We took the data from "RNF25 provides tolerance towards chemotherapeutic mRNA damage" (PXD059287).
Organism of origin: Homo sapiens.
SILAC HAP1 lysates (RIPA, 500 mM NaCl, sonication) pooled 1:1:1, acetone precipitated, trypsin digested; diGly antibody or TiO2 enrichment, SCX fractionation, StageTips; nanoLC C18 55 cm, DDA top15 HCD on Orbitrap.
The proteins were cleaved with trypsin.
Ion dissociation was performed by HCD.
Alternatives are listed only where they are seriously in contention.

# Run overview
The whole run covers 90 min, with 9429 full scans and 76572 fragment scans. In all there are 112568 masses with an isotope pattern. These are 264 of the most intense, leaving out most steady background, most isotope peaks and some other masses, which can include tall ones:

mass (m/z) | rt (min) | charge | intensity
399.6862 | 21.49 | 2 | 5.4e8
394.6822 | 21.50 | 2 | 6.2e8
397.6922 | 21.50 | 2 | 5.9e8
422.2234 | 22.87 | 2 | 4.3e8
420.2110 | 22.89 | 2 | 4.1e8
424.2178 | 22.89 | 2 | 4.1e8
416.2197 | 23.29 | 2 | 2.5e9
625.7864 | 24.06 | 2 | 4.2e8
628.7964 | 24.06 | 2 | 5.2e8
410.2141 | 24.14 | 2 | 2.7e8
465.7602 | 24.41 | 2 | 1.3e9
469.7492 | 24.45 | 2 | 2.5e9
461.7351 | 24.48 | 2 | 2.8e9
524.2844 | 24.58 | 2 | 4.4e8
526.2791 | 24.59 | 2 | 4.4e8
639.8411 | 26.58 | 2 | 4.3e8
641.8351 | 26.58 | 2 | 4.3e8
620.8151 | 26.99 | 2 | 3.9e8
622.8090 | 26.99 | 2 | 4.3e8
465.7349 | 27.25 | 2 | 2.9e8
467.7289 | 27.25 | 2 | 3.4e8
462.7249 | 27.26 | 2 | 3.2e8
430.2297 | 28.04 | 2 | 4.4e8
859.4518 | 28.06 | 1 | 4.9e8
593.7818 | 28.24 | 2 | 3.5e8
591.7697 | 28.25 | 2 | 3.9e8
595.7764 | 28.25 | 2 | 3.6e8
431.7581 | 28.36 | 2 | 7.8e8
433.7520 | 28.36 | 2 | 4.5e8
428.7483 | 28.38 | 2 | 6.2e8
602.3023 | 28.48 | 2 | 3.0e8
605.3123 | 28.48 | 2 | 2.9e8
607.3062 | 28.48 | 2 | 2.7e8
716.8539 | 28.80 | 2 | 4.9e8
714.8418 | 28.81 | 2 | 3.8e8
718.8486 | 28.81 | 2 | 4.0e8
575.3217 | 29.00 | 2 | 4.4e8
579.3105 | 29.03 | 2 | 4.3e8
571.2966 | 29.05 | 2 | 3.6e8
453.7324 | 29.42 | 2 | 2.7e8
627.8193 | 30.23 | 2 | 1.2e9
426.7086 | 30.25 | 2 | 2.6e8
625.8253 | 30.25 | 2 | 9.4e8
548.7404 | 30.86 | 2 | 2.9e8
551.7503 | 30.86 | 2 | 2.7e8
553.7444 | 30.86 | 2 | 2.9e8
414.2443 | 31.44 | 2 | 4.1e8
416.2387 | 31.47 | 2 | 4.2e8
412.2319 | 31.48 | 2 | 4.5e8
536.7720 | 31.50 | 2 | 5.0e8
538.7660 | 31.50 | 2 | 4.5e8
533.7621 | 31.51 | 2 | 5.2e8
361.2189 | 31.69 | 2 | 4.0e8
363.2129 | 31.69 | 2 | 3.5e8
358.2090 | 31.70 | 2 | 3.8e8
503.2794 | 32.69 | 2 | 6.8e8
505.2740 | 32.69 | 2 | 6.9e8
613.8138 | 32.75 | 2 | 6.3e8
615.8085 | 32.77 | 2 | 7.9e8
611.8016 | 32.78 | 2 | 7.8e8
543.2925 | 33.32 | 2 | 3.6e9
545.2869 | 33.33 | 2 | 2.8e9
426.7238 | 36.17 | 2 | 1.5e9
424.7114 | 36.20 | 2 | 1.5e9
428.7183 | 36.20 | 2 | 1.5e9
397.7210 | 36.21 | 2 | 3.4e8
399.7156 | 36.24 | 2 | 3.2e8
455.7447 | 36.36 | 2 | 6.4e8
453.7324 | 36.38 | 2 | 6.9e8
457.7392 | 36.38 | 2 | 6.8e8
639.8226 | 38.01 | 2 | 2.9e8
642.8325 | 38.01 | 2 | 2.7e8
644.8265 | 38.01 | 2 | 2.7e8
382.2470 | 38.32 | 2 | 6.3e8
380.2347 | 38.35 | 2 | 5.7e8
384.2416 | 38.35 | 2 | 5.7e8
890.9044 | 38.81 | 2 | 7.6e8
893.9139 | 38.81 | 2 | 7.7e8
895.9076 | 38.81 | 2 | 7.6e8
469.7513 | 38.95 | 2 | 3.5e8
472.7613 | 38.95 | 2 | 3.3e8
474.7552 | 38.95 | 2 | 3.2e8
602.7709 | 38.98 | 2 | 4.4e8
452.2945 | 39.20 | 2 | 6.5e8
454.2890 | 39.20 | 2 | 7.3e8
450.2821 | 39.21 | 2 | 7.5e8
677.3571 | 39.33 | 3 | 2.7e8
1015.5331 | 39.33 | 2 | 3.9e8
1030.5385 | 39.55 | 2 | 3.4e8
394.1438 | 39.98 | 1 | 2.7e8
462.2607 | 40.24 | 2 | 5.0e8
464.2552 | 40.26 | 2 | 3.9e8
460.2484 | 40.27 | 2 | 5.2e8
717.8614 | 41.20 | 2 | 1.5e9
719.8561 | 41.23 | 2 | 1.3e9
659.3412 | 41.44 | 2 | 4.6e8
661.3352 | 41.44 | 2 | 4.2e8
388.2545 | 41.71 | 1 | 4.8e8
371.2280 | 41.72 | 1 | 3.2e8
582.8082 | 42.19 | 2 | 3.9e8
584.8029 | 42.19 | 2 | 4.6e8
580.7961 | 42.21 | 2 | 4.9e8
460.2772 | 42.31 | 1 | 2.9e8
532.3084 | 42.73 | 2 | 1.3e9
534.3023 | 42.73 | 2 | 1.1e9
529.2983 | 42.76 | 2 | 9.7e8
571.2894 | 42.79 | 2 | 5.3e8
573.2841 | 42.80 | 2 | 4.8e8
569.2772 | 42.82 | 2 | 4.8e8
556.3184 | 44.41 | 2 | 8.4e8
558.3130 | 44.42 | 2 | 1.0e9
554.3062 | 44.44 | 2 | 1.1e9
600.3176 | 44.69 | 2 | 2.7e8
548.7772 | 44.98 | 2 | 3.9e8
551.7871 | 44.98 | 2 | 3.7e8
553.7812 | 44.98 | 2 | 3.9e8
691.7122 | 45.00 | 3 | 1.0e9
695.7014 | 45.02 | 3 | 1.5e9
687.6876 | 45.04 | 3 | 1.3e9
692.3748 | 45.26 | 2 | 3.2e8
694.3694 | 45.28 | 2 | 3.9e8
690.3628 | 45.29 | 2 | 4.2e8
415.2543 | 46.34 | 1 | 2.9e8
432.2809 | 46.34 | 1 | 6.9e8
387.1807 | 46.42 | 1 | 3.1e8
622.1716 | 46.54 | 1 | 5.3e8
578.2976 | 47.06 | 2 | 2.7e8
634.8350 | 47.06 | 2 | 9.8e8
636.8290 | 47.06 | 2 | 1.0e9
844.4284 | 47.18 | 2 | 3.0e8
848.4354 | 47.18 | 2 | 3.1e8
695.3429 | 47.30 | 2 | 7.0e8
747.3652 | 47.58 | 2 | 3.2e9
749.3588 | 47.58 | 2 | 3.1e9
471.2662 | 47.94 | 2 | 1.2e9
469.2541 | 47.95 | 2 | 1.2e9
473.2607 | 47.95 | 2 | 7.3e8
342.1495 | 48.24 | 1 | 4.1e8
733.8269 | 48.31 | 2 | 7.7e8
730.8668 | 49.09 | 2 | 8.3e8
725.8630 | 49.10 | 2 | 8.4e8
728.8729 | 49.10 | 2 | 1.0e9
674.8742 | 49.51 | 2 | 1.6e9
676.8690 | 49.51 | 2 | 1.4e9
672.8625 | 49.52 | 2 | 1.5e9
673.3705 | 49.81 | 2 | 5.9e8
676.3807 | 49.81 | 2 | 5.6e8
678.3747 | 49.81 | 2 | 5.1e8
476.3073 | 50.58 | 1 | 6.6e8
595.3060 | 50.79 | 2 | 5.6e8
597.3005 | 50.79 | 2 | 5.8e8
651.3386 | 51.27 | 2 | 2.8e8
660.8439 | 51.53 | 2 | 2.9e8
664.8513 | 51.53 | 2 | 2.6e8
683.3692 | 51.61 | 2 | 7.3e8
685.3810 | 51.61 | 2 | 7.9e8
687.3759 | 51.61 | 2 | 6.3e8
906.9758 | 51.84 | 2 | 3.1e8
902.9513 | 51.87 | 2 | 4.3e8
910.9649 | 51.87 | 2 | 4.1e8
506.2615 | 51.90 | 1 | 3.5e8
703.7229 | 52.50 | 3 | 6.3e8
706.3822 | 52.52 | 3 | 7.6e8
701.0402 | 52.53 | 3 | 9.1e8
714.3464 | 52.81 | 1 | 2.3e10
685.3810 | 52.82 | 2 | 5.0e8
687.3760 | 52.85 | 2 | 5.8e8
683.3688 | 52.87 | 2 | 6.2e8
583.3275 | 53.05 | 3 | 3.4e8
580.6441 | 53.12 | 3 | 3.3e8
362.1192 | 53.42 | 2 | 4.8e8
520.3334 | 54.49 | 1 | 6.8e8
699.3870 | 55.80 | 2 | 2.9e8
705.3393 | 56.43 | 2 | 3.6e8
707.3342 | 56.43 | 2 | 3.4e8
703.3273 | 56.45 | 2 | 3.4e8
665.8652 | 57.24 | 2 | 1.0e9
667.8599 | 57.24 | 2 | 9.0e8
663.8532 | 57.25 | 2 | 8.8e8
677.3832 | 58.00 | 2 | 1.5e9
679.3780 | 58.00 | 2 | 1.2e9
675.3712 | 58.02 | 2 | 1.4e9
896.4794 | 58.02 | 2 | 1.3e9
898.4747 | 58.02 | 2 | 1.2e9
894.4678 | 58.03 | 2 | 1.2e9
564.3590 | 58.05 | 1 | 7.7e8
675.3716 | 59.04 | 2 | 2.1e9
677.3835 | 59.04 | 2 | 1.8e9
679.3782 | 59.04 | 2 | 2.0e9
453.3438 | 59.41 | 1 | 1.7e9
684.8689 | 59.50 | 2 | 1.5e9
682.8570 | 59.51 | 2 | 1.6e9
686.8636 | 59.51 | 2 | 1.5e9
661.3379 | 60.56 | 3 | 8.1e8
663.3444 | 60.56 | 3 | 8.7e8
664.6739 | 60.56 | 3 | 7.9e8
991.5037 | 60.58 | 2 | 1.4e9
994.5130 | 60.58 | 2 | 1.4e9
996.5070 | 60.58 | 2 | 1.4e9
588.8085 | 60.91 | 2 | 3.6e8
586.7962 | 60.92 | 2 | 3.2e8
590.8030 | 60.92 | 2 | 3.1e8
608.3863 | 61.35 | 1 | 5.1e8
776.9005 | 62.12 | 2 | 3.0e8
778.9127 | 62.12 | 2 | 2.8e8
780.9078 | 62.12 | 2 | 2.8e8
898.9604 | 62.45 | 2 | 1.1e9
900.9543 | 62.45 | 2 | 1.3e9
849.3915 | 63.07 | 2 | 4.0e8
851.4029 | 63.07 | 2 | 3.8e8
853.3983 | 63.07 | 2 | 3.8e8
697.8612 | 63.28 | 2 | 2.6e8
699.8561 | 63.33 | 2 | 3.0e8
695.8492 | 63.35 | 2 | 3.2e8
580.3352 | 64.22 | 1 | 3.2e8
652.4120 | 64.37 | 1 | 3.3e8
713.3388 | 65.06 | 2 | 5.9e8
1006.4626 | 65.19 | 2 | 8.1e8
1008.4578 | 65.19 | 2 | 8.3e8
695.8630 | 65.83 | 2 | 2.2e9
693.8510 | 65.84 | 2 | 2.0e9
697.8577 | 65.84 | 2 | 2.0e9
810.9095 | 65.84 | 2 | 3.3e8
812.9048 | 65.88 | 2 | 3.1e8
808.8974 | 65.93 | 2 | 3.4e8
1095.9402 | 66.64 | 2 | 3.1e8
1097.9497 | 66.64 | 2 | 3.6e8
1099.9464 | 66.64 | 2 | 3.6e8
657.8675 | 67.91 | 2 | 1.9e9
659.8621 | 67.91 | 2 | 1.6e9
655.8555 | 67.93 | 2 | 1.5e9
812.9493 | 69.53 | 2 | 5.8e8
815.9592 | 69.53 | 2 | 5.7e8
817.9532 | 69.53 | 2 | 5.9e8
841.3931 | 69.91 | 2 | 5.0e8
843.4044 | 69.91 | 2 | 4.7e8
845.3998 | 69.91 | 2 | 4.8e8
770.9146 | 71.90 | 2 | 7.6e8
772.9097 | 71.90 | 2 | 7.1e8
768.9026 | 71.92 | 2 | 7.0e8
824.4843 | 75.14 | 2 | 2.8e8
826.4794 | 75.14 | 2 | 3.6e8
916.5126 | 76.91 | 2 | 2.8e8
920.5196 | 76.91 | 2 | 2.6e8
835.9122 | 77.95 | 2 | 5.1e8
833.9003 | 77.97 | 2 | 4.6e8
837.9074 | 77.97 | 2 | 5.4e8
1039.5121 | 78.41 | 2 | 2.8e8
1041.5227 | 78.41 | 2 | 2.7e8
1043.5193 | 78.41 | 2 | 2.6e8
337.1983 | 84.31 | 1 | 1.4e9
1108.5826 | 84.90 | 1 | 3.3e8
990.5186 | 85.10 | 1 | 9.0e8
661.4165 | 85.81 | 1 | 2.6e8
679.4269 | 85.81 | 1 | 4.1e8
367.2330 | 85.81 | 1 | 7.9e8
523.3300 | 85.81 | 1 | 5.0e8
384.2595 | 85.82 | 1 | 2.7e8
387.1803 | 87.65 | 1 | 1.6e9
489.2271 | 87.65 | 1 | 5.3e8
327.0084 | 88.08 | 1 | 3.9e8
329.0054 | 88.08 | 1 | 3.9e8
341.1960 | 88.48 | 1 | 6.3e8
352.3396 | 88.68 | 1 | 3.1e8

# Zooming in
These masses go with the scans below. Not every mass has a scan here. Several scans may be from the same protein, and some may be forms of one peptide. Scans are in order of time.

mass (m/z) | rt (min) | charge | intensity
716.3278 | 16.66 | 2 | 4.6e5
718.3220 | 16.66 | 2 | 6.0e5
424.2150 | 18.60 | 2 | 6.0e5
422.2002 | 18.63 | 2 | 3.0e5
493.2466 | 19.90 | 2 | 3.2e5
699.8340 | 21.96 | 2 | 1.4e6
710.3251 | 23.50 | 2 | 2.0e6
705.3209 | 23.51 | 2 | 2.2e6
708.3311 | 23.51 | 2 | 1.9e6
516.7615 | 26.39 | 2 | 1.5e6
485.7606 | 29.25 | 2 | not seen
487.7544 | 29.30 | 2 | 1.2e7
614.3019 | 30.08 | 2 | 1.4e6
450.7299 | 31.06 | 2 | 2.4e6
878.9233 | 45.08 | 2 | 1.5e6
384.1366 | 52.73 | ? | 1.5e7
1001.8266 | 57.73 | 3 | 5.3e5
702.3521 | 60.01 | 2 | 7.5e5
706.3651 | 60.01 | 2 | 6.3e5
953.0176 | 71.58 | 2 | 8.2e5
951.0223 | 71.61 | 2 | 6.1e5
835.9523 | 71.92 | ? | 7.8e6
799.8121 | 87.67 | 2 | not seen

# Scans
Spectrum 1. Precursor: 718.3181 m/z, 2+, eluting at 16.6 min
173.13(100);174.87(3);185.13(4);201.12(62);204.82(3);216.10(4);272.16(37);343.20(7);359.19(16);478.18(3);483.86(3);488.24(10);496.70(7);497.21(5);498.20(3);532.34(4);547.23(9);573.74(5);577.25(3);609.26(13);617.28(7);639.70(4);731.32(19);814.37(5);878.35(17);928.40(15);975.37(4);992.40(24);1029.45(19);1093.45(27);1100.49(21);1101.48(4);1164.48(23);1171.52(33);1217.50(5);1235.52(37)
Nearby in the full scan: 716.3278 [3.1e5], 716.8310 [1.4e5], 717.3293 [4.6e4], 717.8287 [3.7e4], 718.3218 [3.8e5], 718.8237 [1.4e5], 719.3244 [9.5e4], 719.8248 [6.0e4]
Labelled peaks: 173.13 (a2), 201.12 (b2), 1235.52 (y11), 272.16 (b3), 1171.52 (y11-CH4SO), 1093.45 (y9), 992.40 (y8), 1164.48 (b11), 1100.49 (y10-CH4SO), 731.32 (y6), 1029.45 (y9-CH4SO), 878.35 (y7), 359.19 (y3), 928.40 (y8-CH4SO), 609.26 (y11-H2O^2), 488.24 (y4), 547.23 (y9^2), 617.28 (y5), 343.20 (b4), 496.70 (y8^2), 1217.50 (y11-H2O), 573.74 (y10-H2O^2), 216.10 (internal TN), 975.37 (y8-NH3), 185.13 (y1)
Matches:
  TVAATNM[Oxidation]NEESSR[Label:13C(6)15N(4)] (confidence 0.99)

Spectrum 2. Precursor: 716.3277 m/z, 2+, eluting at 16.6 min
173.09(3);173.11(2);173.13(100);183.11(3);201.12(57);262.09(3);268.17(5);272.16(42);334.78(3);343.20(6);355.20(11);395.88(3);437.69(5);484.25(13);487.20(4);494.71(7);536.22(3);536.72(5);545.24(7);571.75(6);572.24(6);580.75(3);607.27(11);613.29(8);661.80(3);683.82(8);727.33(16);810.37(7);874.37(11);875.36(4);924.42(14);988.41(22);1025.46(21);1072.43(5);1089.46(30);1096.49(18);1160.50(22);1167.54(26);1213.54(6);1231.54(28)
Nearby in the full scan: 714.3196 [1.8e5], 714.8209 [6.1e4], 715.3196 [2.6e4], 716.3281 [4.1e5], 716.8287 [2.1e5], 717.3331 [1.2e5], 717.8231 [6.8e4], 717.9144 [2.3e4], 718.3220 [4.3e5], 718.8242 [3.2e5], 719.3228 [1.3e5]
Compared with scan 1, this peptide measures about 3.98 Da lighter. Recurring here: that scan's b2, b3 and b4. Shifted by that mass: scan 1's y3 to 355.20, y4 to 484.25, y5 to 613.29, y6 to 727.33, y7 to 874.37.
Labelled peaks: 173.13 (a2), 201.12 (b2), 272.16 (b3), 1089.46 (y9), 1231.54 (y11), 1167.54 (y11-CH4SO), 988.41 (y8), 1160.50 (y10), 1025.46 (y9-CH4SO), 1096.49 (y10-CH4SO), 727.33 (y6), 924.42 (y8-CH4SO), 484.25 (y4), 355.20 (y3), 607.27 (y11-H2O^2), 874.37 (y7), 613.29 (y5), 810.37 (y7-CH4SO), 545.24 (y9^2), 494.71 (y8^2), 1213.54 (y11-H2O), 572.24 (y10-NH3^2), 343.20 (b4), 571.75 (y10-H2O^2), 268.17 (y2), 437.69 (y7^2), 536.72 (y9-NH3^2), 1072.43 (y9-NH3), 183.11 (b2-H2O), 173.09 (internal AT), 536.22 (y9-H2O^2), 262.09 (internal NM[Oxidation]), 580.75 (y10^2)
Matches:
  TVAATNM[Oxidation]NEESSR[Label:13C(6)] (confidence 0.99)

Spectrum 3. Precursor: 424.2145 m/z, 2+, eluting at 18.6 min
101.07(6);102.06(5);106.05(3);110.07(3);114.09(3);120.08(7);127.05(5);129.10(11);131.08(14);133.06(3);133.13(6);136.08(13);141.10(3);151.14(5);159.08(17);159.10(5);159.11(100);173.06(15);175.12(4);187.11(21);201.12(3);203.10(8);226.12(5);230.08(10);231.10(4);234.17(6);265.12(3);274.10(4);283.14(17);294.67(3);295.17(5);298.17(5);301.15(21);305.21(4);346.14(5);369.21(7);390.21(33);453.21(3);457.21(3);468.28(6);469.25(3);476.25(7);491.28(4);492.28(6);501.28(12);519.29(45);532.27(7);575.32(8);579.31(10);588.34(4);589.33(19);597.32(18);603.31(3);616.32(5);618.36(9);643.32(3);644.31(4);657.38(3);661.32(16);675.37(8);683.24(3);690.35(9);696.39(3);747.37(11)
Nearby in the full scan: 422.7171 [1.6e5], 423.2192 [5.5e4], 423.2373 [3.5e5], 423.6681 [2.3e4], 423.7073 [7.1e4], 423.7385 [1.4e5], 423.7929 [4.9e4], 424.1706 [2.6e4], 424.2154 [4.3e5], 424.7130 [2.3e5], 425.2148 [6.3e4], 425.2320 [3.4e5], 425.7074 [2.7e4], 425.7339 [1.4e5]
Labelled peaks: 159.11 (a2), 187.11 (b2), 597.32 (y5-CH4SO), 661.32 (y5), 136.08 (imm Y), 532.27 (y4), 369.21 (y3), 468.28 (y4-CH4SO), 133.13 (y1-H2O), 234.17 (y2-CH4SO), 151.14 (y1), 102.06 (imm E), 298.17 (y2), 305.21 (y3-CH4SO), 643.32 (y5-H2O), 696.39 (y6-CH4SO)
Matches:
  SVEYAM[Oxidation]K[Label:2H(4)] (confidence 0.75)

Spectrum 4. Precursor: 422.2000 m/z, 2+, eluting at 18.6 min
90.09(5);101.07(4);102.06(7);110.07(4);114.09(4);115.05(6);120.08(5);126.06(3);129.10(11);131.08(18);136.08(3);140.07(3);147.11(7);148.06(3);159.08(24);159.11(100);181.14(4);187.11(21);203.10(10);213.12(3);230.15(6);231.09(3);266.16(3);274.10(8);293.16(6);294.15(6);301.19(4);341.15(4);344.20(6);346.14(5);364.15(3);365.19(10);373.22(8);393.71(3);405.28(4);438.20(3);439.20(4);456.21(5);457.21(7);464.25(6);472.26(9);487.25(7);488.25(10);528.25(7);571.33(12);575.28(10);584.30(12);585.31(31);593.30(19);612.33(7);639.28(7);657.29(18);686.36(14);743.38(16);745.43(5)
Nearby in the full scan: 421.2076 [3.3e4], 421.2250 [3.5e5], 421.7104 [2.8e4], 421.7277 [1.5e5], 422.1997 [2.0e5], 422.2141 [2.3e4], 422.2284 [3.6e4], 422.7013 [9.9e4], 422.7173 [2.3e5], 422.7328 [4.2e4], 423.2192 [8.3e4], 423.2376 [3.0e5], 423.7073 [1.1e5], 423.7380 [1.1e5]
Labelled peaks: 159.11 (a2), 187.11 (b2), 593.30 (y5-CH4SO), 657.29 (y5), 129.10 (y1-H2O), 365.19 (y3), 102.06 (imm E), 528.25 (y4), 639.28 (y5-H2O), 147.11 (y1), 464.25 (y4-CH4SO), 294.15 (y2), 230.15 (y2-CH4SO), 346.14 (internal EYA-H2O), 301.19 (y3-CH4SO), 136.08 (imm Y), 364.15 (internal EYA)
Matches:
  SVEYAM[Oxidation]K (confidence 0.99)

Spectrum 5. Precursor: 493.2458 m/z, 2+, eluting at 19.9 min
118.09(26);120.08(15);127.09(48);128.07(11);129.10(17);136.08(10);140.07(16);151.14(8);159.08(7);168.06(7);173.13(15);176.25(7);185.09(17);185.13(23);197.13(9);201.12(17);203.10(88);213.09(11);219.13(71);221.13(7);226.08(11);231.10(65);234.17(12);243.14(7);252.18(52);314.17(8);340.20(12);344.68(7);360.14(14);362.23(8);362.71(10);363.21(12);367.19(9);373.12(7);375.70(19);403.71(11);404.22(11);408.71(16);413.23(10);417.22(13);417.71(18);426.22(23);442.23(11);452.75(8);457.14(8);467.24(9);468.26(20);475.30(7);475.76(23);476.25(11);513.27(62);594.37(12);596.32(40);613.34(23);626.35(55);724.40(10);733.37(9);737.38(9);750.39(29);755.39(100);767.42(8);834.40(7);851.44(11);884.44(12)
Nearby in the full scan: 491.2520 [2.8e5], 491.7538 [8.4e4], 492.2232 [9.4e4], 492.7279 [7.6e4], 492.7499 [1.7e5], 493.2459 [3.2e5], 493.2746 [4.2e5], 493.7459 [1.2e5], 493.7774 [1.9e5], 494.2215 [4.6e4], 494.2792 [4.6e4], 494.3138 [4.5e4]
Labelled peaks: 755.39 (y6), 203.10 (a2), 231.10 (b2), 513.27 (y4), 626.35 (y5), 185.13 (y1), 360.14 (b3), 884.44 (y7), 442.23 (y3), 213.09 (b2-H2O), 737.38 (y6-H2O), 314.17 (y2)
Matches:
  TEEIAQER[Label:13C(6)15N(4)] (confidence 0.99)

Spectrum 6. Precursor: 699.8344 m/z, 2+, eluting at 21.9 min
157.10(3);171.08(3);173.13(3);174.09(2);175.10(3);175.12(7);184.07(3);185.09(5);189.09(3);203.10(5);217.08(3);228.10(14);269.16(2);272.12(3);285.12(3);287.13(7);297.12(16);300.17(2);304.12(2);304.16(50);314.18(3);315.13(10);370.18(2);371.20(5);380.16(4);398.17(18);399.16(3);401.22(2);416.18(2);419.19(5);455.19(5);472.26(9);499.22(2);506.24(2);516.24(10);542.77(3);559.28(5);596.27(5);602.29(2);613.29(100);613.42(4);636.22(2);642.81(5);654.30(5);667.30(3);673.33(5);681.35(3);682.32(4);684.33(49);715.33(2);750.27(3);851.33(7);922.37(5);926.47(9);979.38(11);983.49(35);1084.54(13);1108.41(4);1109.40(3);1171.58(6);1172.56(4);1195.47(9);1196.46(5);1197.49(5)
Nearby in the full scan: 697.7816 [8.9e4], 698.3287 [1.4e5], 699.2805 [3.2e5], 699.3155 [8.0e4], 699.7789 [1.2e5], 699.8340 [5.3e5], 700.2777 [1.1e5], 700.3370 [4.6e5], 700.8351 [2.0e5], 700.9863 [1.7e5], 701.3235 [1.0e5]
Labelled peaks: 613.29 (y5), 304.16 (y2), 684.33 (y6), 983.49 (y8), 398.17 (b4-H2O), 297.12 (b3-H2O), 228.10 (b2), 1084.54 (y9), 516.24 (y4), 315.13 (b3), 926.47 (y7), 175.12 (y1), 287.13 (a3), 1171.58 (y10), 419.19 (y3), 455.19 (b5-H2O), 371.20 (internal GK[GG]A), 596.27 (y5-NH3), 542.77 (y9^2), 314.18 (internal K[GG]A), 189.09 (internal ST), 171.08 (internal ST-H2O), 715.33 (b6), 499.22 (y4-NH3), 416.18 (b4), 300.17 (internal GK[GG])
Matches:
  [Acetyl]-ANSTGK[GG]APPDER (confidence 0.99)

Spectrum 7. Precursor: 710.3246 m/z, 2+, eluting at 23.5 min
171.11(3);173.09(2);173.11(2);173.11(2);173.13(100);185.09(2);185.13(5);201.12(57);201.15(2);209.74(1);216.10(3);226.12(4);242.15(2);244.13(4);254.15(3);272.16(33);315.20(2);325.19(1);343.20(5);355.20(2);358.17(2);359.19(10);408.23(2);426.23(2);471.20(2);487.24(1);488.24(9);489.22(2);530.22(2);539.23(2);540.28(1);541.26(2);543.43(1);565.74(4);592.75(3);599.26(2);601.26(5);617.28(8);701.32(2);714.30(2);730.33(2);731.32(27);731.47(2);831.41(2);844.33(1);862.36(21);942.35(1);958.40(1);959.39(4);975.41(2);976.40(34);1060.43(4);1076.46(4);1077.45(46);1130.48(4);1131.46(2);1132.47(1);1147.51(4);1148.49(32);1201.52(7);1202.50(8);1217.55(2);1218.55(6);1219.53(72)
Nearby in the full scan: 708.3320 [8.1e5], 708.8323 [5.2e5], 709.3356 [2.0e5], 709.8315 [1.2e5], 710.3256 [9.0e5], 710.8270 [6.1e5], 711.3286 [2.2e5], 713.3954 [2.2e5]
Against scan 1, this peptide measures about 15.99 Da lighter. Recurring here: scan 1's b2, b3, b4, y1, y3, y4, y5 and y6. Shifted by that mass, divided by the ion's charge: scan 1's b11 to 1148.49, y7 to 862.36, y8 to 976.40, y9 to 1077.45, y9^2 to 539.23.
Labelled peaks: 173.13 (a2), 1219.53 (y11), 201.12 (b2), 1077.45 (y9), 976.40 (y8), 272.16 (b3), 1148.49 (b11), 731.32 (y6), 862.36 (y7), 359.19 (y3), 488.24 (y4), 1202.50 (y11-NH3), 617.28 (y5), 1201.52 (y11-H2O), 601.26 (y11-H2O^2), 343.20 (b4), 185.13 (y1), 1130.48 (b11-H2O), 244.13 (internal AAT), 565.74 (y10-H2O^2), 959.39 (y8-NH3), 226.12 (internal AAT-H2O), 1060.43 (y9-NH3), 216.10 (internal TN), 254.15 (b3-H2O), 171.11 (internal VA), 701.32 (precursor-H2O^2), 173.09 (internal AT), 530.22 (y9-H2O^2), 1131.46 (b11-NH3), 315.20 (a4), 714.30 (y6-NH3), 539.23 (y9^2), 242.15 (internal VAA), 358.17 (internal AATN), 426.23 (b5-H2O), 541.26 (b6-NH3), 471.20 (y4-NH3), 540.28 (b6-H2O), 325.19 (b4-H2O)
Matches:
  TVAATNMNEESSR[Label:13C(6)15N(4)] (confidence 0.99)

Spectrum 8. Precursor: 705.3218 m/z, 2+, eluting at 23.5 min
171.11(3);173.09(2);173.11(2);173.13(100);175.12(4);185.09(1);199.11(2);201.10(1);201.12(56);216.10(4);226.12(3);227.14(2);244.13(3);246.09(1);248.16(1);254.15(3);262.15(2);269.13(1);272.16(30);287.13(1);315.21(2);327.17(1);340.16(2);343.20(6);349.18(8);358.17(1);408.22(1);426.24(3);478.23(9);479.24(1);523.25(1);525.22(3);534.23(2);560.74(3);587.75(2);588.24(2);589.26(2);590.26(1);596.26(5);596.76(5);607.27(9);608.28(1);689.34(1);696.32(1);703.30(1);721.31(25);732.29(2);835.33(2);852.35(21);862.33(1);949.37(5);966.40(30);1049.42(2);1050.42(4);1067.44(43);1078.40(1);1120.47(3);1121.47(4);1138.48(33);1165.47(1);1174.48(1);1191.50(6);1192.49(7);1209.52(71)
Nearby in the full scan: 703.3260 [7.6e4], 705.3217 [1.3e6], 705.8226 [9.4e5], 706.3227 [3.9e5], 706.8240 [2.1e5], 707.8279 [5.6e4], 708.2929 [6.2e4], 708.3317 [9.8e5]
Compared with scan 7, this peptide measures about 10.01 Da lighter. Recurring here: scan 7's b2, b3 and b4. Shifted by that mass: that scan's y1 to 175.12, y3 to 349.18, y4 to 478.23, y5 to 607.27, y6 to 721.31.
Labelled peaks: 173.13 (a2), 1209.52 (y11), 201.12 (b2), 1067.44 (y9), 1138.48 (y10), 272.16 (b3), 966.40 (y8), 721.31 (y6), 852.35 (y7), 607.27 (y5), 478.23 (y4), 349.18 (y3), 1192.49 (y11-NH3), 1191.50 (y11-H2O), 343.20 (b4), 596.76 (y11-NH3^2), 596.26 (y11-H2O^2), 949.37 (y8-NH3), 1050.42 (y9-NH3), 216.10 (internal TN), 175.12 (y1), 244.13 (internal AAT), 560.74 (y10-H2O^2), 525.22 (y9-H2O^2), 171.11 (internal VA), 1120.47 (y10-H2O), 226.12 (internal AAT-H2O), 426.24 (b5-H2O), 254.15 (b3-H2O), 262.15 (y2), 589.26 (y5-H2O), 315.21 (a4), 534.23 (y9^2), 1049.42 (y9-H2O), 173.09 (internal AT), 835.33 (y7-NH3), 269.13 (internal ATN-H2O), 689.34 (b7), 287.13 (internal ATN), 696.32 (precursor-H2O^2), 703.30 (y6-H2O), 358.17 (internal AATN), 246.09 (internal NM)
Matches:
  TVAATNMNEESSR (confidence 0.99)

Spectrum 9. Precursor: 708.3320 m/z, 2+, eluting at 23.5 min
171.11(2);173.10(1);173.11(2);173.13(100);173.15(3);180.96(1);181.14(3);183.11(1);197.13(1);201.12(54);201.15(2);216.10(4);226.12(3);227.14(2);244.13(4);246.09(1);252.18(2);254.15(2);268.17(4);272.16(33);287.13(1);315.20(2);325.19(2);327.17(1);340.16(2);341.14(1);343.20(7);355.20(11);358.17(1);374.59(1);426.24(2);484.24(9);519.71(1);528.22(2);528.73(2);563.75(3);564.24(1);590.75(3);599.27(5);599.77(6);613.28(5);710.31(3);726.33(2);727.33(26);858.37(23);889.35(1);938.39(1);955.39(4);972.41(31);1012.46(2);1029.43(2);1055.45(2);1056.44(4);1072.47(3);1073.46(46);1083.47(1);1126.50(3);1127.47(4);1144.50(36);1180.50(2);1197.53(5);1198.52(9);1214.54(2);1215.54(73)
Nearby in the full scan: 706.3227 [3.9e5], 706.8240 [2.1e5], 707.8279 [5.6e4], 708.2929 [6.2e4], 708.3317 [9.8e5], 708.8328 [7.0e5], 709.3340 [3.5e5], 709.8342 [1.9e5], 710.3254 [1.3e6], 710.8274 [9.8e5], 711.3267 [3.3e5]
Compared with scan 8, the neutral mass is about 6.02 Da heavier. Shared peaks include scan 8's b2, b3 and b4. Shifted by that mass: scan 8's y1 to 181.14, y2 to 268.17, y3 to 355.20, y4 to 484.24, y5 to 613.28.
Labelled peaks: 173.13 (a2), 1215.54 (y11), 201.12 (b2), 1073.46 (y9), 1144.50 (y10), 272.16 (b3), 972.41 (y8), 727.33 (y6), 858.37 (y7), 355.20 (y3), 1198.52 (y11-NH3), 484.24 (y4), 343.20 (b4), 613.28 (y5), 599.27 (y11-H2O^2), 1197.53 (y11-H2O), 1056.44 (y9-NH3), 955.39 (y8-NH3), 1127.47 (y10-NH3), 268.17 (y2), 216.10 (internal TN), 244.13 (internal AAT), 181.14 (y1), 1126.50 (y10-H2O), 563.75 (y10-H2O^2), 710.31 (y6-NH3), 226.12 (internal AAT-H2O), 1055.45 (y9-H2O), 254.15 (b3-H2O), 528.73 (y9-NH3^2), 426.24 (b5-H2O), 325.19 (b4-H2O), 171.11 (internal VA), 315.20 (a4), 564.24 (y10-NH3^2), 183.11 (b2-H2O), 358.17 (internal AATN), 287.13 (internal ATN)
Matches:
  TVAATNMNEESSR[Label:13C(6)] (confidence 0.99)

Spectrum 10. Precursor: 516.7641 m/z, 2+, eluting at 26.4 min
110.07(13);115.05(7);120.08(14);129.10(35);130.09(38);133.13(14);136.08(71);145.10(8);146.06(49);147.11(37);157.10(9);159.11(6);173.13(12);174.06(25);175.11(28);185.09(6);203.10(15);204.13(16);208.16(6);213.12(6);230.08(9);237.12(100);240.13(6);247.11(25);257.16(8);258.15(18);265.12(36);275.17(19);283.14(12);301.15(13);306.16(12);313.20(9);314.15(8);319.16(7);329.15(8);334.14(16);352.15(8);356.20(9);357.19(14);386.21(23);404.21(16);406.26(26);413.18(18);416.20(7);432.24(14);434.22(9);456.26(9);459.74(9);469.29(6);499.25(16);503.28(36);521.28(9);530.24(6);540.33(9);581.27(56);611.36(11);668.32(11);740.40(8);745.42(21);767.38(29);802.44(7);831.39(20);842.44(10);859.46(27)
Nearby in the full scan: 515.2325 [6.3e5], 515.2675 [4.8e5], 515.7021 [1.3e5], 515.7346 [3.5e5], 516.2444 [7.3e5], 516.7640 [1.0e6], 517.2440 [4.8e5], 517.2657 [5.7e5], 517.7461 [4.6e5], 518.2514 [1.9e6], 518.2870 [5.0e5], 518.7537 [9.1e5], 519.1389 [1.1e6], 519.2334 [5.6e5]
Labelled peaks: 146.06 (a1), 130.09 (y1-NH3), 147.11 (y1), 503.28 (y4), 129.10 (y1-H2O), 859.46 (y6), 174.06 (b1), 386.21 (y3-H2O), 745.42 (y5), 275.17 (y2), 258.15 (y2-NH3), 404.21 (y3), 306.16 (b4-H2O^2), 842.44 (y6-NH3), 456.26 (internal NK[GG]V), 257.16 (y2-H2O), 530.24 (b3)
Matches:
  [Acetyl]-MNK[GG]VEQK (confidence 0.99)

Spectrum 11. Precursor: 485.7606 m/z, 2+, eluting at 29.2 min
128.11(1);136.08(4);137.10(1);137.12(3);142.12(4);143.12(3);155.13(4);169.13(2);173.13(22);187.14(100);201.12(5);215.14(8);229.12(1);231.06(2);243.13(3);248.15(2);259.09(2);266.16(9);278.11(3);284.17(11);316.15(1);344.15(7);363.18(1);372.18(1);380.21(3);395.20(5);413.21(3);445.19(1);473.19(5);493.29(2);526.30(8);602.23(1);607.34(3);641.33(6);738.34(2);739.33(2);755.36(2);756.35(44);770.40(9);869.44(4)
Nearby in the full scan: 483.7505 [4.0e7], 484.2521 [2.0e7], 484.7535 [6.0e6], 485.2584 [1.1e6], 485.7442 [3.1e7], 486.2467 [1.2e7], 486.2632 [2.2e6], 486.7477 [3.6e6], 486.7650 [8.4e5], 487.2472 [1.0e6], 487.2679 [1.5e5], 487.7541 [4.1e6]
Labelled peaks: 173.13 (a2), 770.40 (y6), 201.12 (b2), 136.08 (imm Y), 380.21 (y3), 607.34 (y5), 493.29 (y4), 363.18 (y3-NH3)
Matches:
  TVYNLNDK[Label:2H(4)] (confidence 0.90)

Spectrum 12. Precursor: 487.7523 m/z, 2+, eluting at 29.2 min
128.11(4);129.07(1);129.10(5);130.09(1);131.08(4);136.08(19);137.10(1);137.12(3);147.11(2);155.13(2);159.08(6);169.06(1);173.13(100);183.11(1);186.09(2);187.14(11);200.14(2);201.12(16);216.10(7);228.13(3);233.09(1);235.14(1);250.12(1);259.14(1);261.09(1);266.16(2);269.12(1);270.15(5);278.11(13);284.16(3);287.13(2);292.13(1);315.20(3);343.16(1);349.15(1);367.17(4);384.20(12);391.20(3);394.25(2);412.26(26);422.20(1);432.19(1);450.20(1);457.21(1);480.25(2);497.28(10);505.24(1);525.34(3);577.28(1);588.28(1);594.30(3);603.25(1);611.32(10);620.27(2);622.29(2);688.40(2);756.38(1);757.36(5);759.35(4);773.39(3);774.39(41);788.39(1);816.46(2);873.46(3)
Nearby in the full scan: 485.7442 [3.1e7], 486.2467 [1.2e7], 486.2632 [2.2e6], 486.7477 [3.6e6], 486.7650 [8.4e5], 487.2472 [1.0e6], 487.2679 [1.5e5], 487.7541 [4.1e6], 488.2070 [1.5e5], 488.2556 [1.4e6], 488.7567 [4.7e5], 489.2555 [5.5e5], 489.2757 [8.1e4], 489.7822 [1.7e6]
Compared with scan 11, the neutral mass is about 3.98 Da heavier. Shared peaks include scan 11's b2. Moved by the same mass: scan 11's y3 to 384.20, y4 to 497.28, y5 to 611.32, y6 to 774.39.
Labelled peaks: 173.13 (a2), 774.39 (y6), 136.08 (imm Y), 201.12 (b2), 278.11 (internal YN), 384.20 (y3), 611.32 (y5), 497.28 (y4), 757.36 (y6-NH3), 270.15 (y2), 367.17 (y3-NH3), 391.20 (internal YNL), 228.13 (internal NL), 137.12 (y1-H2O), 873.46 (y7), 594.30 (y5-NH3), 155.13 (y1), 480.25 (y4-NH3), 200.14 (internal NL-CO), 343.16 (internal LND), 250.12 (internal YN-CO), 183.11 (b2-H2O), 756.38 (y6-H2O), 505.24 (internal YNLN)
Matches:
  TVYNLNDK[Label:13C(6)15N(2)] (confidence 0.90)

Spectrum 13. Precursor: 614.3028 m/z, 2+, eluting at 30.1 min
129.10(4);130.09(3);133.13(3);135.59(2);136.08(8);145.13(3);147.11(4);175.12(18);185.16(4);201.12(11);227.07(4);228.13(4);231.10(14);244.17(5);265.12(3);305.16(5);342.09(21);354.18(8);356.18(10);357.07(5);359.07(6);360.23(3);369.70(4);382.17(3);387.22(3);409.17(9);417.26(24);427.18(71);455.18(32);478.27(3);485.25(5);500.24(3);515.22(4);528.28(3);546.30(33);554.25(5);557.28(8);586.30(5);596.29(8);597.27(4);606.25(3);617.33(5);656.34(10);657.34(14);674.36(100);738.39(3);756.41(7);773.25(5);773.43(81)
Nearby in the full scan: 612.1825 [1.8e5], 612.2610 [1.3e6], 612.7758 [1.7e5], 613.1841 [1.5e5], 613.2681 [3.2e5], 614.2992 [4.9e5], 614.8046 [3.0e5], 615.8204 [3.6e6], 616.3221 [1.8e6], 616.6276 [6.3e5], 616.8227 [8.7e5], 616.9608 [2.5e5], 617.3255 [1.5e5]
Labelled peaks: 674.36 (y4), 773.43 (y5), 427.18 (a4), 546.30 (y3), 455.18 (b4), 417.26 (y2), 342.09 (b3), 175.12 (y1), 657.34 (y4-NH3), 656.34 (y4-H2O), 756.41 (y5-NH3), 554.25 (b5), 227.07 (b2), 228.13 (internal VQ), 387.22 (y5^2), 500.24 (internal QEK[GG])
Matches:
  [Gln->pyro-Glu]-QDDIVQEK[GG]R (confidence 0.99)

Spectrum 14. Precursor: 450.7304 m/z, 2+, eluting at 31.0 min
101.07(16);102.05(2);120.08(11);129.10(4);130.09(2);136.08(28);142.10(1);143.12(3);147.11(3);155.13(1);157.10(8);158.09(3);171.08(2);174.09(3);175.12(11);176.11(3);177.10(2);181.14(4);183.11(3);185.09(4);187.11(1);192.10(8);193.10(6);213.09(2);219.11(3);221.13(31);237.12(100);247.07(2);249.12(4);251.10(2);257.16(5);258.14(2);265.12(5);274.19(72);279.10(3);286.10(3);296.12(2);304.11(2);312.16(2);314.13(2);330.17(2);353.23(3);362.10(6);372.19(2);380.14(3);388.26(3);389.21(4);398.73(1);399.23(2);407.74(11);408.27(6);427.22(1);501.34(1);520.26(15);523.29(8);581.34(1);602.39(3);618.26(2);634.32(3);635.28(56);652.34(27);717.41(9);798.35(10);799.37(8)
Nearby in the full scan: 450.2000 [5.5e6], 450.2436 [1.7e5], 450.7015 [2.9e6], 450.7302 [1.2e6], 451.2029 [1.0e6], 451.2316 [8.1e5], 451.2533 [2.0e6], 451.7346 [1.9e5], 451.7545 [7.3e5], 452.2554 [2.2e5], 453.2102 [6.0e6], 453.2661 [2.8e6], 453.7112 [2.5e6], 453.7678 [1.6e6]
Labelled peaks: 221.13 (a2), 652.34 (y5), 120.08 (imm F), 523.29 (y4), 408.27 (y3), 249.12 (b2), 181.14 (y1), 634.32 (y5-H2O), 102.05 (imm E)
Matches:
  TFEDNIR[Label:13C(6)] (confidence 0.55)

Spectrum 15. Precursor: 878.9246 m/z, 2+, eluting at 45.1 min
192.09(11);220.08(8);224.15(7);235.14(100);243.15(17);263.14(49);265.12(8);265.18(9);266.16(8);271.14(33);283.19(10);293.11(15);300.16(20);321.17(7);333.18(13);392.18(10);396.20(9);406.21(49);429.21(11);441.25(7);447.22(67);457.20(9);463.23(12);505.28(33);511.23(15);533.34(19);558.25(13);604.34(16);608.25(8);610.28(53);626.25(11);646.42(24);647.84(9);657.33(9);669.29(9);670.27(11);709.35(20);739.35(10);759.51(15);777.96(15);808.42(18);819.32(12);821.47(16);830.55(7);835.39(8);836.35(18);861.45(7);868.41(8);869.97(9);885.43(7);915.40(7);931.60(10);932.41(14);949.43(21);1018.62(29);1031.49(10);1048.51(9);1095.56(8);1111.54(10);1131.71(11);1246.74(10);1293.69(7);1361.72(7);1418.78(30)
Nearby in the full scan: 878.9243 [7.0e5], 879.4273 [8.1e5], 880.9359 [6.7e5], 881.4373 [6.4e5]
Labelled peaks: 235.14 (a2), 447.22 (y3), 610.28 (y4), 263.14 (b2), 505.28 (internal VYK[GG]), 949.43 (b8), 709.35 (y5), 836.35 (b7), 808.42 (y6), 604.34 (internal VVYK[GG]), 932.41 (b8-NH3), 819.32 (b7-NH3), 463.23 (internal YK[GG]G), 429.21 (y3-H2O), 392.18 (b3), 739.35 (y12-NH3^2), 1048.51 (b9), 457.20 (internal DNNI), 608.25 (b5), 441.25 (internal NNIV)
Matches:
  VYETDNNIVVYK[GG]GE (confidence 0.99)

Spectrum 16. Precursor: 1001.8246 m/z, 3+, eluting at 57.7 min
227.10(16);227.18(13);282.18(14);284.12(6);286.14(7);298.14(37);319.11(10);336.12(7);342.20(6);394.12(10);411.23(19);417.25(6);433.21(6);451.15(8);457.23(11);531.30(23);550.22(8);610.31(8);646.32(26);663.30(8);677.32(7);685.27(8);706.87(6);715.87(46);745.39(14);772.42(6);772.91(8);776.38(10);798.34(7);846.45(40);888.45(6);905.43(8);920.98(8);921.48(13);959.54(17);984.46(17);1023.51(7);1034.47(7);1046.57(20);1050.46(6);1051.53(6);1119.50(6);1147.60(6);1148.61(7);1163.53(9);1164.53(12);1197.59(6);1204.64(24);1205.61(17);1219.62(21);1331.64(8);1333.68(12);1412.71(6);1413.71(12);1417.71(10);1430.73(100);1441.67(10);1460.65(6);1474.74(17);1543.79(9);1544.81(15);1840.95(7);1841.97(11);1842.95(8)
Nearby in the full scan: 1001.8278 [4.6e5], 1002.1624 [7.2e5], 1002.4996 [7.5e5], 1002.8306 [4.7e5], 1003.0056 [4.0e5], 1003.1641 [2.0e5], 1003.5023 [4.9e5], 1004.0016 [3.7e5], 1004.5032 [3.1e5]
Labelled peaks: 1430.73 (y12), 715.87 (y12^2), 846.45 (y6), 298.14 (internal EPA), 646.32 (y4), 1204.64 (y10), 531.30 (y3), 1046.57 (y8), 411.23 (internal PAEL), 959.54 (y7), 227.10 (internal EP), 1544.81 (y13 isotope), 745.39 (y5), 921.48 (y16^2 isotope), 227.18 (b2), 1164.53 (b10 isotope), 1333.68 (y11), 1413.71 (y12-NH3), 457.23 (b4), 776.38 (b7), 394.12 (internal DDY), 1163.53 (b10), 1543.79 (y13), 1331.64 (y23^2), 451.15 (internal DDYG), 920.98 (y16^2), 905.43 (b8), 1034.47 (b9), 286.14 (internal GVE), 1148.61 (y9 isotope), 1840.95 (y16), 677.32 (b6), 336.12 (internal DYG), 1412.71 (y12-H2O), 706.87 (y12-H2O^2), 1147.60 (y9), 342.20 (b3), 284.12 (internal PEG), 772.42 (y13^2), 1460.65 (b13)
Matches:
  LIDDYGVEEEPAELPEGTSLTVDNK[GG]R (confidence 0.99)

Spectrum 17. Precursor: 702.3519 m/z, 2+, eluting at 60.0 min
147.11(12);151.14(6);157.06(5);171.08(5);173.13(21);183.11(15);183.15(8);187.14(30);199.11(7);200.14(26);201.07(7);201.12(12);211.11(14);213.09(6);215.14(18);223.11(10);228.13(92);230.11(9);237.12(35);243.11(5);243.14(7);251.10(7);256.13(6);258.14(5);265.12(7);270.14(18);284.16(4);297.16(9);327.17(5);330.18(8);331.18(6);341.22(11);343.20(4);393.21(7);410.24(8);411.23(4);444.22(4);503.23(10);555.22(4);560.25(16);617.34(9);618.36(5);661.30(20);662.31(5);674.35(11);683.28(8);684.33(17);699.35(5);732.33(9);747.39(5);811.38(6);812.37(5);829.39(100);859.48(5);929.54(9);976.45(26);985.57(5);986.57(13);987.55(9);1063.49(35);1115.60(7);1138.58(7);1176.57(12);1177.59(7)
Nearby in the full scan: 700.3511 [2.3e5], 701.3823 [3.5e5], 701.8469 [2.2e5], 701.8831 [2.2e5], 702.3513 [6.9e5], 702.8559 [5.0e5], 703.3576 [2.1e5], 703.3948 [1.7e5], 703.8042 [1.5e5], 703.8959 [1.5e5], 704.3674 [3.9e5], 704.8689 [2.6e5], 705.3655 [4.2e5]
Labelled peaks: 829.39 (y7), 228.13 (b2), 1063.49 (y9), 976.45 (y8), 200.14 (a2), 173.13 (internal IS-CO), 661.30 (y5), 270.14 (internal PAT), 560.25 (y4), 183.11 (internal IS-H2O), 211.11 (b2-NH3), 1176.57 (y10), 147.11 (y1), 201.12 (internal IS), 341.22 (b3), 503.23 (y3), 230.11 (internal ATG), 732.33 (y6), 683.28 (internal PATGC[+125.0477]Q), 410.24 (b4-H2O), 811.38 (y7-H2O), 258.14 (y2-NH3), 812.37 (y7-NH3), 411.23 (b4-NH3), 555.22 (internal PATGC[+125.0477])
Matches:
  LNISFPATGC[+125.0477]QK (confidence 0.90)

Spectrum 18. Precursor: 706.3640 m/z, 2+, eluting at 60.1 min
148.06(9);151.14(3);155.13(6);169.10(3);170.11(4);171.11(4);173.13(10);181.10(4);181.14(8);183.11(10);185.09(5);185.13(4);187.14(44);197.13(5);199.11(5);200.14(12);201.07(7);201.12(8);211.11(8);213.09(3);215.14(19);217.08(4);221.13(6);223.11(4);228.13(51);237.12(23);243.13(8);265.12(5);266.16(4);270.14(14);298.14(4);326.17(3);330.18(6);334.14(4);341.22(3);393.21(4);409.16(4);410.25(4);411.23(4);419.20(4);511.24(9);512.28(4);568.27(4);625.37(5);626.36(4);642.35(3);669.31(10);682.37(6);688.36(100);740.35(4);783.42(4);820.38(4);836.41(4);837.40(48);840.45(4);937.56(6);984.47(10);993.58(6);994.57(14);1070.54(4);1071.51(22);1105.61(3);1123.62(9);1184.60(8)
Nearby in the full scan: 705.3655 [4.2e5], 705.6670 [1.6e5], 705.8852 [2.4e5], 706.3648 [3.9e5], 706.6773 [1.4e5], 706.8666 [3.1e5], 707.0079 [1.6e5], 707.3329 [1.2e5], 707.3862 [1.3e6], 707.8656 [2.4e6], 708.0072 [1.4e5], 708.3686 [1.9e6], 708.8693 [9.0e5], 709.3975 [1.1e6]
Compared with scan 17, the neutral mass is about 8.02 Da heavier. Shared peaks include scan 17's b2 and b3. Shifted by that mass: scan 17's y3 to 511.24, y4 to 568.27, y5 to 669.31, y6 to 740.35, y7 to 837.40.
Labelled peaks: 228.13 (b2), 837.40 (y7), 1071.51 (y9), 270.14 (internal PAT), 200.14 (a2), 669.31 (y5), 984.47 (y8), 511.24 (y3), 211.11 (b2-NH3), 1184.60 (y10), 155.13 (y1), 411.23 (b4-NH3), 410.25 (b4-H2O), 820.38 (y7-NH3), 740.35 (y6), 568.27 (y4), 419.20 (y7^2), 266.16 (y2-NH3), 341.22 (b3)
Matches:
  LNISFPATGC[+125.0477]QK[+8.0142] (confidence 0.90)

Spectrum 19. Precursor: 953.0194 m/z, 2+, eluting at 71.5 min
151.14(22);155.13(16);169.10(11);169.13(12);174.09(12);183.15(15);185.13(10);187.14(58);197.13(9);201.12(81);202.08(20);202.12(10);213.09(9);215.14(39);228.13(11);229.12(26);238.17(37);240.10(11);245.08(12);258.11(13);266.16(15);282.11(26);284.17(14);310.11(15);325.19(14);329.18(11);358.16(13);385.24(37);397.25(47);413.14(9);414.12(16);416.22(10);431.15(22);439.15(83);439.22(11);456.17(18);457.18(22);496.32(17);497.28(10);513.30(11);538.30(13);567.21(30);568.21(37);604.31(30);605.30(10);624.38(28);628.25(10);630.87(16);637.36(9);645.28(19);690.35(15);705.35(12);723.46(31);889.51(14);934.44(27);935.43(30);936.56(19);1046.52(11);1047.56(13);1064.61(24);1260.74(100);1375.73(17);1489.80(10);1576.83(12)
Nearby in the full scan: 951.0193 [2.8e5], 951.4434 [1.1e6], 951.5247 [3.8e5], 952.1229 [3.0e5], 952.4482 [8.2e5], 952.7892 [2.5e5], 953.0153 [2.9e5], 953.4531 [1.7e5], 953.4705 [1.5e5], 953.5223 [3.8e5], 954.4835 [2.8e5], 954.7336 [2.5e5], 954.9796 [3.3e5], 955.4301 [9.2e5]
Labelled peaks: 1260.74 (y11), 187.14 (a2), 397.25 (y3), 215.14 (b2), 723.46 (y6), 624.38 (y5), 1064.61 (y9), 431.15 (internal NSND), 936.56 (y8), 645.28 (b6), 496.32 (y4), 630.87 (y11^2), 155.13 (y1), 266.16 (y2-H2O), 325.19 (internal PVQ), 284.17 (y2), 538.30 (internal PVQNV), 1576.83 (y14), 329.18 (b3), 1489.80 (y13), 416.22 (b4), 628.25 (b6-NH3), 197.13 (b2-H2O)
Matches:
  TLNSNDPVQNVVQVLEK[Label:13C(6)15N(2)] (confidence 0.99)

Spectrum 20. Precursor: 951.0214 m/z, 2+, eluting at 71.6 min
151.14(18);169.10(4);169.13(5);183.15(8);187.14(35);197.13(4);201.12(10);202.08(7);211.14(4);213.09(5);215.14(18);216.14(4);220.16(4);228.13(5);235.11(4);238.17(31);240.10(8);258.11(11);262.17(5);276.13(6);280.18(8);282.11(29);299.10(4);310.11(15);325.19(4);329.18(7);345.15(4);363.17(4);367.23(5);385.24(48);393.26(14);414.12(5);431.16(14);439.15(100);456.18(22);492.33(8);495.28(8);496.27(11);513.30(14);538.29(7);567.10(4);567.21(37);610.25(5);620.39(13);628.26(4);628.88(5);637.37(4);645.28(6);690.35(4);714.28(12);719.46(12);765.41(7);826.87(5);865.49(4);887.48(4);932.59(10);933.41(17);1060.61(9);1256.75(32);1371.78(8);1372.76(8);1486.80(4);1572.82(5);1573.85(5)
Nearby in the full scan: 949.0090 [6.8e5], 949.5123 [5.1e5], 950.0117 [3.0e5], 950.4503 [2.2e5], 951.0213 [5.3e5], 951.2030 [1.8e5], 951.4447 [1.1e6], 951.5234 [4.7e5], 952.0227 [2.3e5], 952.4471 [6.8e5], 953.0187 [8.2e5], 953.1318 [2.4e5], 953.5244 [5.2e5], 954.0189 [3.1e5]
Against scan 19, the neutral mass is about 4.00 Da lighter. The peaks in common include scan 19's b2, b3 and b6. Moved by the same mass: that scan's y2 to 280.18, y3 to 393.26, y4 to 492.33, y5 to 620.39, y6 to 719.46.
Labelled peaks: 187.14 (a2), 1256.75 (y11), 151.14 (y1), 215.14 (b2), 393.26 (y3), 620.39 (y5), 719.46 (y6), 1060.61 (y9), 492.33 (y4), 280.18 (y2), 1371.78 (y12), 538.29 (internal PVQNV), 329.18 (b3), 645.28 (b6), 262.17 (y2-H2O), 628.88 (y11^2), 628.26 (b6-NH3), 197.13 (b2-H2O), 637.37 (internal PVQNVV)
Matches:
  TLNSNDPVQNVVQVLEK[Label:2H(4)] (confidence 0.99)

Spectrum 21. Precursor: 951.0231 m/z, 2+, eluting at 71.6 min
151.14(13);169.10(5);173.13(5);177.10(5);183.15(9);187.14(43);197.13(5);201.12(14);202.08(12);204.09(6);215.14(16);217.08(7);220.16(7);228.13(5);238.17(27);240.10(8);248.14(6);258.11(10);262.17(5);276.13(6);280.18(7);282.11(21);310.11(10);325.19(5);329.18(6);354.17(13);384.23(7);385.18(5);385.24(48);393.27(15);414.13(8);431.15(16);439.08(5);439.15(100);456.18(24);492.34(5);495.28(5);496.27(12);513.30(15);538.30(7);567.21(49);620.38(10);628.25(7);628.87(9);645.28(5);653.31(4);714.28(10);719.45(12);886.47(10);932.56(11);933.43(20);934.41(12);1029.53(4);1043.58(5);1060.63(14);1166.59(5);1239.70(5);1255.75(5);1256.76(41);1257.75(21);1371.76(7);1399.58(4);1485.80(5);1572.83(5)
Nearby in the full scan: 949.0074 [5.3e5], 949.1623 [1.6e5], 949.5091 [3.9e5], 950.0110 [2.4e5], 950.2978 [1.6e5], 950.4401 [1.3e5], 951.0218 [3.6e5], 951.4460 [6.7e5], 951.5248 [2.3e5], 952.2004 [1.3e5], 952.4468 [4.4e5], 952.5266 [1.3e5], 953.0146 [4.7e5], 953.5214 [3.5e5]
The same precursor as scan 20 and at about the same time. The peaks in common include that scan's y3, y4, y5, y6, y9, y11, y11^2 and y12.
Labelled peaks: 187.14 (a2), 1256.76 (y11), 431.15 (internal NSND), 215.14 (b2), 393.27 (y3), 1060.63 (y9), 151.14 (y1), 719.45 (y6), 932.56 (y8), 620.38 (y5), 628.87 (y11^2), 1371.76 (y12), 280.18 (y2), 628.25 (b6-NH3), 538.30 (internal PVQNV), 329.18 (b3), 645.28 (b6), 262.17 (y2-H2O), 1572.83 (y14), 492.34 (y4), 325.19 (internal PVQ), 1485.80 (y13), 1043.58 (y9-NH3), 197.13 (b2-H2O)
Matches:
  TLNSNDPVQNVVQVLEK[Label:2H(4)] (confidence 0.99)

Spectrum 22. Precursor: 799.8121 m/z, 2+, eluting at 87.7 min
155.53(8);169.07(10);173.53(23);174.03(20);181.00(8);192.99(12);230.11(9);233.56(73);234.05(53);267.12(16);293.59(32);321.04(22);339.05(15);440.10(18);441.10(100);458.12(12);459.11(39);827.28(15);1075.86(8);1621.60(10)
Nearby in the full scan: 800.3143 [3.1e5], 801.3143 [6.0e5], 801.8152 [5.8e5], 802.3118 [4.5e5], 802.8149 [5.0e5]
Labelled peaks: none made
Matches: not identified

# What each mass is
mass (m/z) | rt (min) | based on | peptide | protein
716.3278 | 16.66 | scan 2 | TVAATNM[Oxidation]NEESSR[Label:13C(6)] | KIF13A (or a close relative)
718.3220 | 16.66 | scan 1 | TVAATNM[Oxidation]NEESSR[Label:13C(6)15N(4)] | KIF13A (or a close relative)
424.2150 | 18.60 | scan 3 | SVEYAM[Oxidation]K[Label:2H(4)] (uncertain) | LIG3, if the peptide is right
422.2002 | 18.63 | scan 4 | SVEYAM[Oxidation]K | LIG3
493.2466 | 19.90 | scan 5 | TEEIAQER[Label:13C(6)15N(4)] | KIF13A (or a close relative)
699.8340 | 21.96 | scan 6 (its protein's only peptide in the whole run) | [Acetyl]-ANSTGK[GG]APPDER | ARID2 (rests on one peptide)
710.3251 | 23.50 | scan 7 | TVAATNMNEESSR[Label:13C(6)15N(4)] | KIF13A (or a close relative)
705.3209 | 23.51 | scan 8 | TVAATNMNEESSR | KIF13A (or a close relative)
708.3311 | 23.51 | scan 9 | TVAATNMNEESSR[Label:13C(6)] | KIF13A (or a close relative)
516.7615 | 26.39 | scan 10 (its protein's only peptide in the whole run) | [Acetyl]-MNK[GG]VEQK | ZNF33A (rests on one peptide)
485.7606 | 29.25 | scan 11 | TVYNLNDK[Label:2H(4)] | LIG3
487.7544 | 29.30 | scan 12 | TVYNLNDK[Label:13C(6)15N(2)] | LIG3
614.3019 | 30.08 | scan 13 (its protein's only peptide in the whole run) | [Gln->pyro-Glu]-QDDIVQEK[GG]R | OTUD7B (rests on one peptide)
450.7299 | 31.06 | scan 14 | TFEDNIR[Label:13C(6)] (uncertain) | CRNKL1, if the peptide is right
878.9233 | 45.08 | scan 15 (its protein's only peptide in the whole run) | VYETDNNIVVYK[GG]GE | PTS (rests on one peptide)
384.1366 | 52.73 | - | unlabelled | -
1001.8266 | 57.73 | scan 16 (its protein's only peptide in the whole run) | LIDDYGVEEEPAELPEGTSLTVDNK[GG]R | PURA (rests on one peptide)
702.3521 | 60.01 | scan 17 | LNISFPATGC[+125.0477]QK | RPS6
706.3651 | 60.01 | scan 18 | LNISFPATGC[+125.0477]QK[+8.0142] | RPS6
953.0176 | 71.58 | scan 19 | TLNSNDPVQNVVQVLEK[Label:13C(6)15N(2)] | KIF13A
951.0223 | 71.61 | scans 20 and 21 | TLNSNDPVQNVVQVLEK[Label:2H(4)] | KIF13A
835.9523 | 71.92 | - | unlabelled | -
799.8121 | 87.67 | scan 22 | unlabelled | -

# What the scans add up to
- Scans 1, 2, 5, 7, 8, 9, 19, 20 and 21: 3 peptides of Kinesin-like protein KIF13A (KIF13A, Q9H1H9). These scans cover residues 208-220, 417-424 and 591-607 of its 1805 residues. 2 of the peptides could also come from a close relative.
- Scans 4, 11 and 12: 2 peptides of DNA ligase 3 (LIG3, P49916). These scans cover residues 317-324 and 491-497 of its 1009 residues. Scan 3 may belong here too.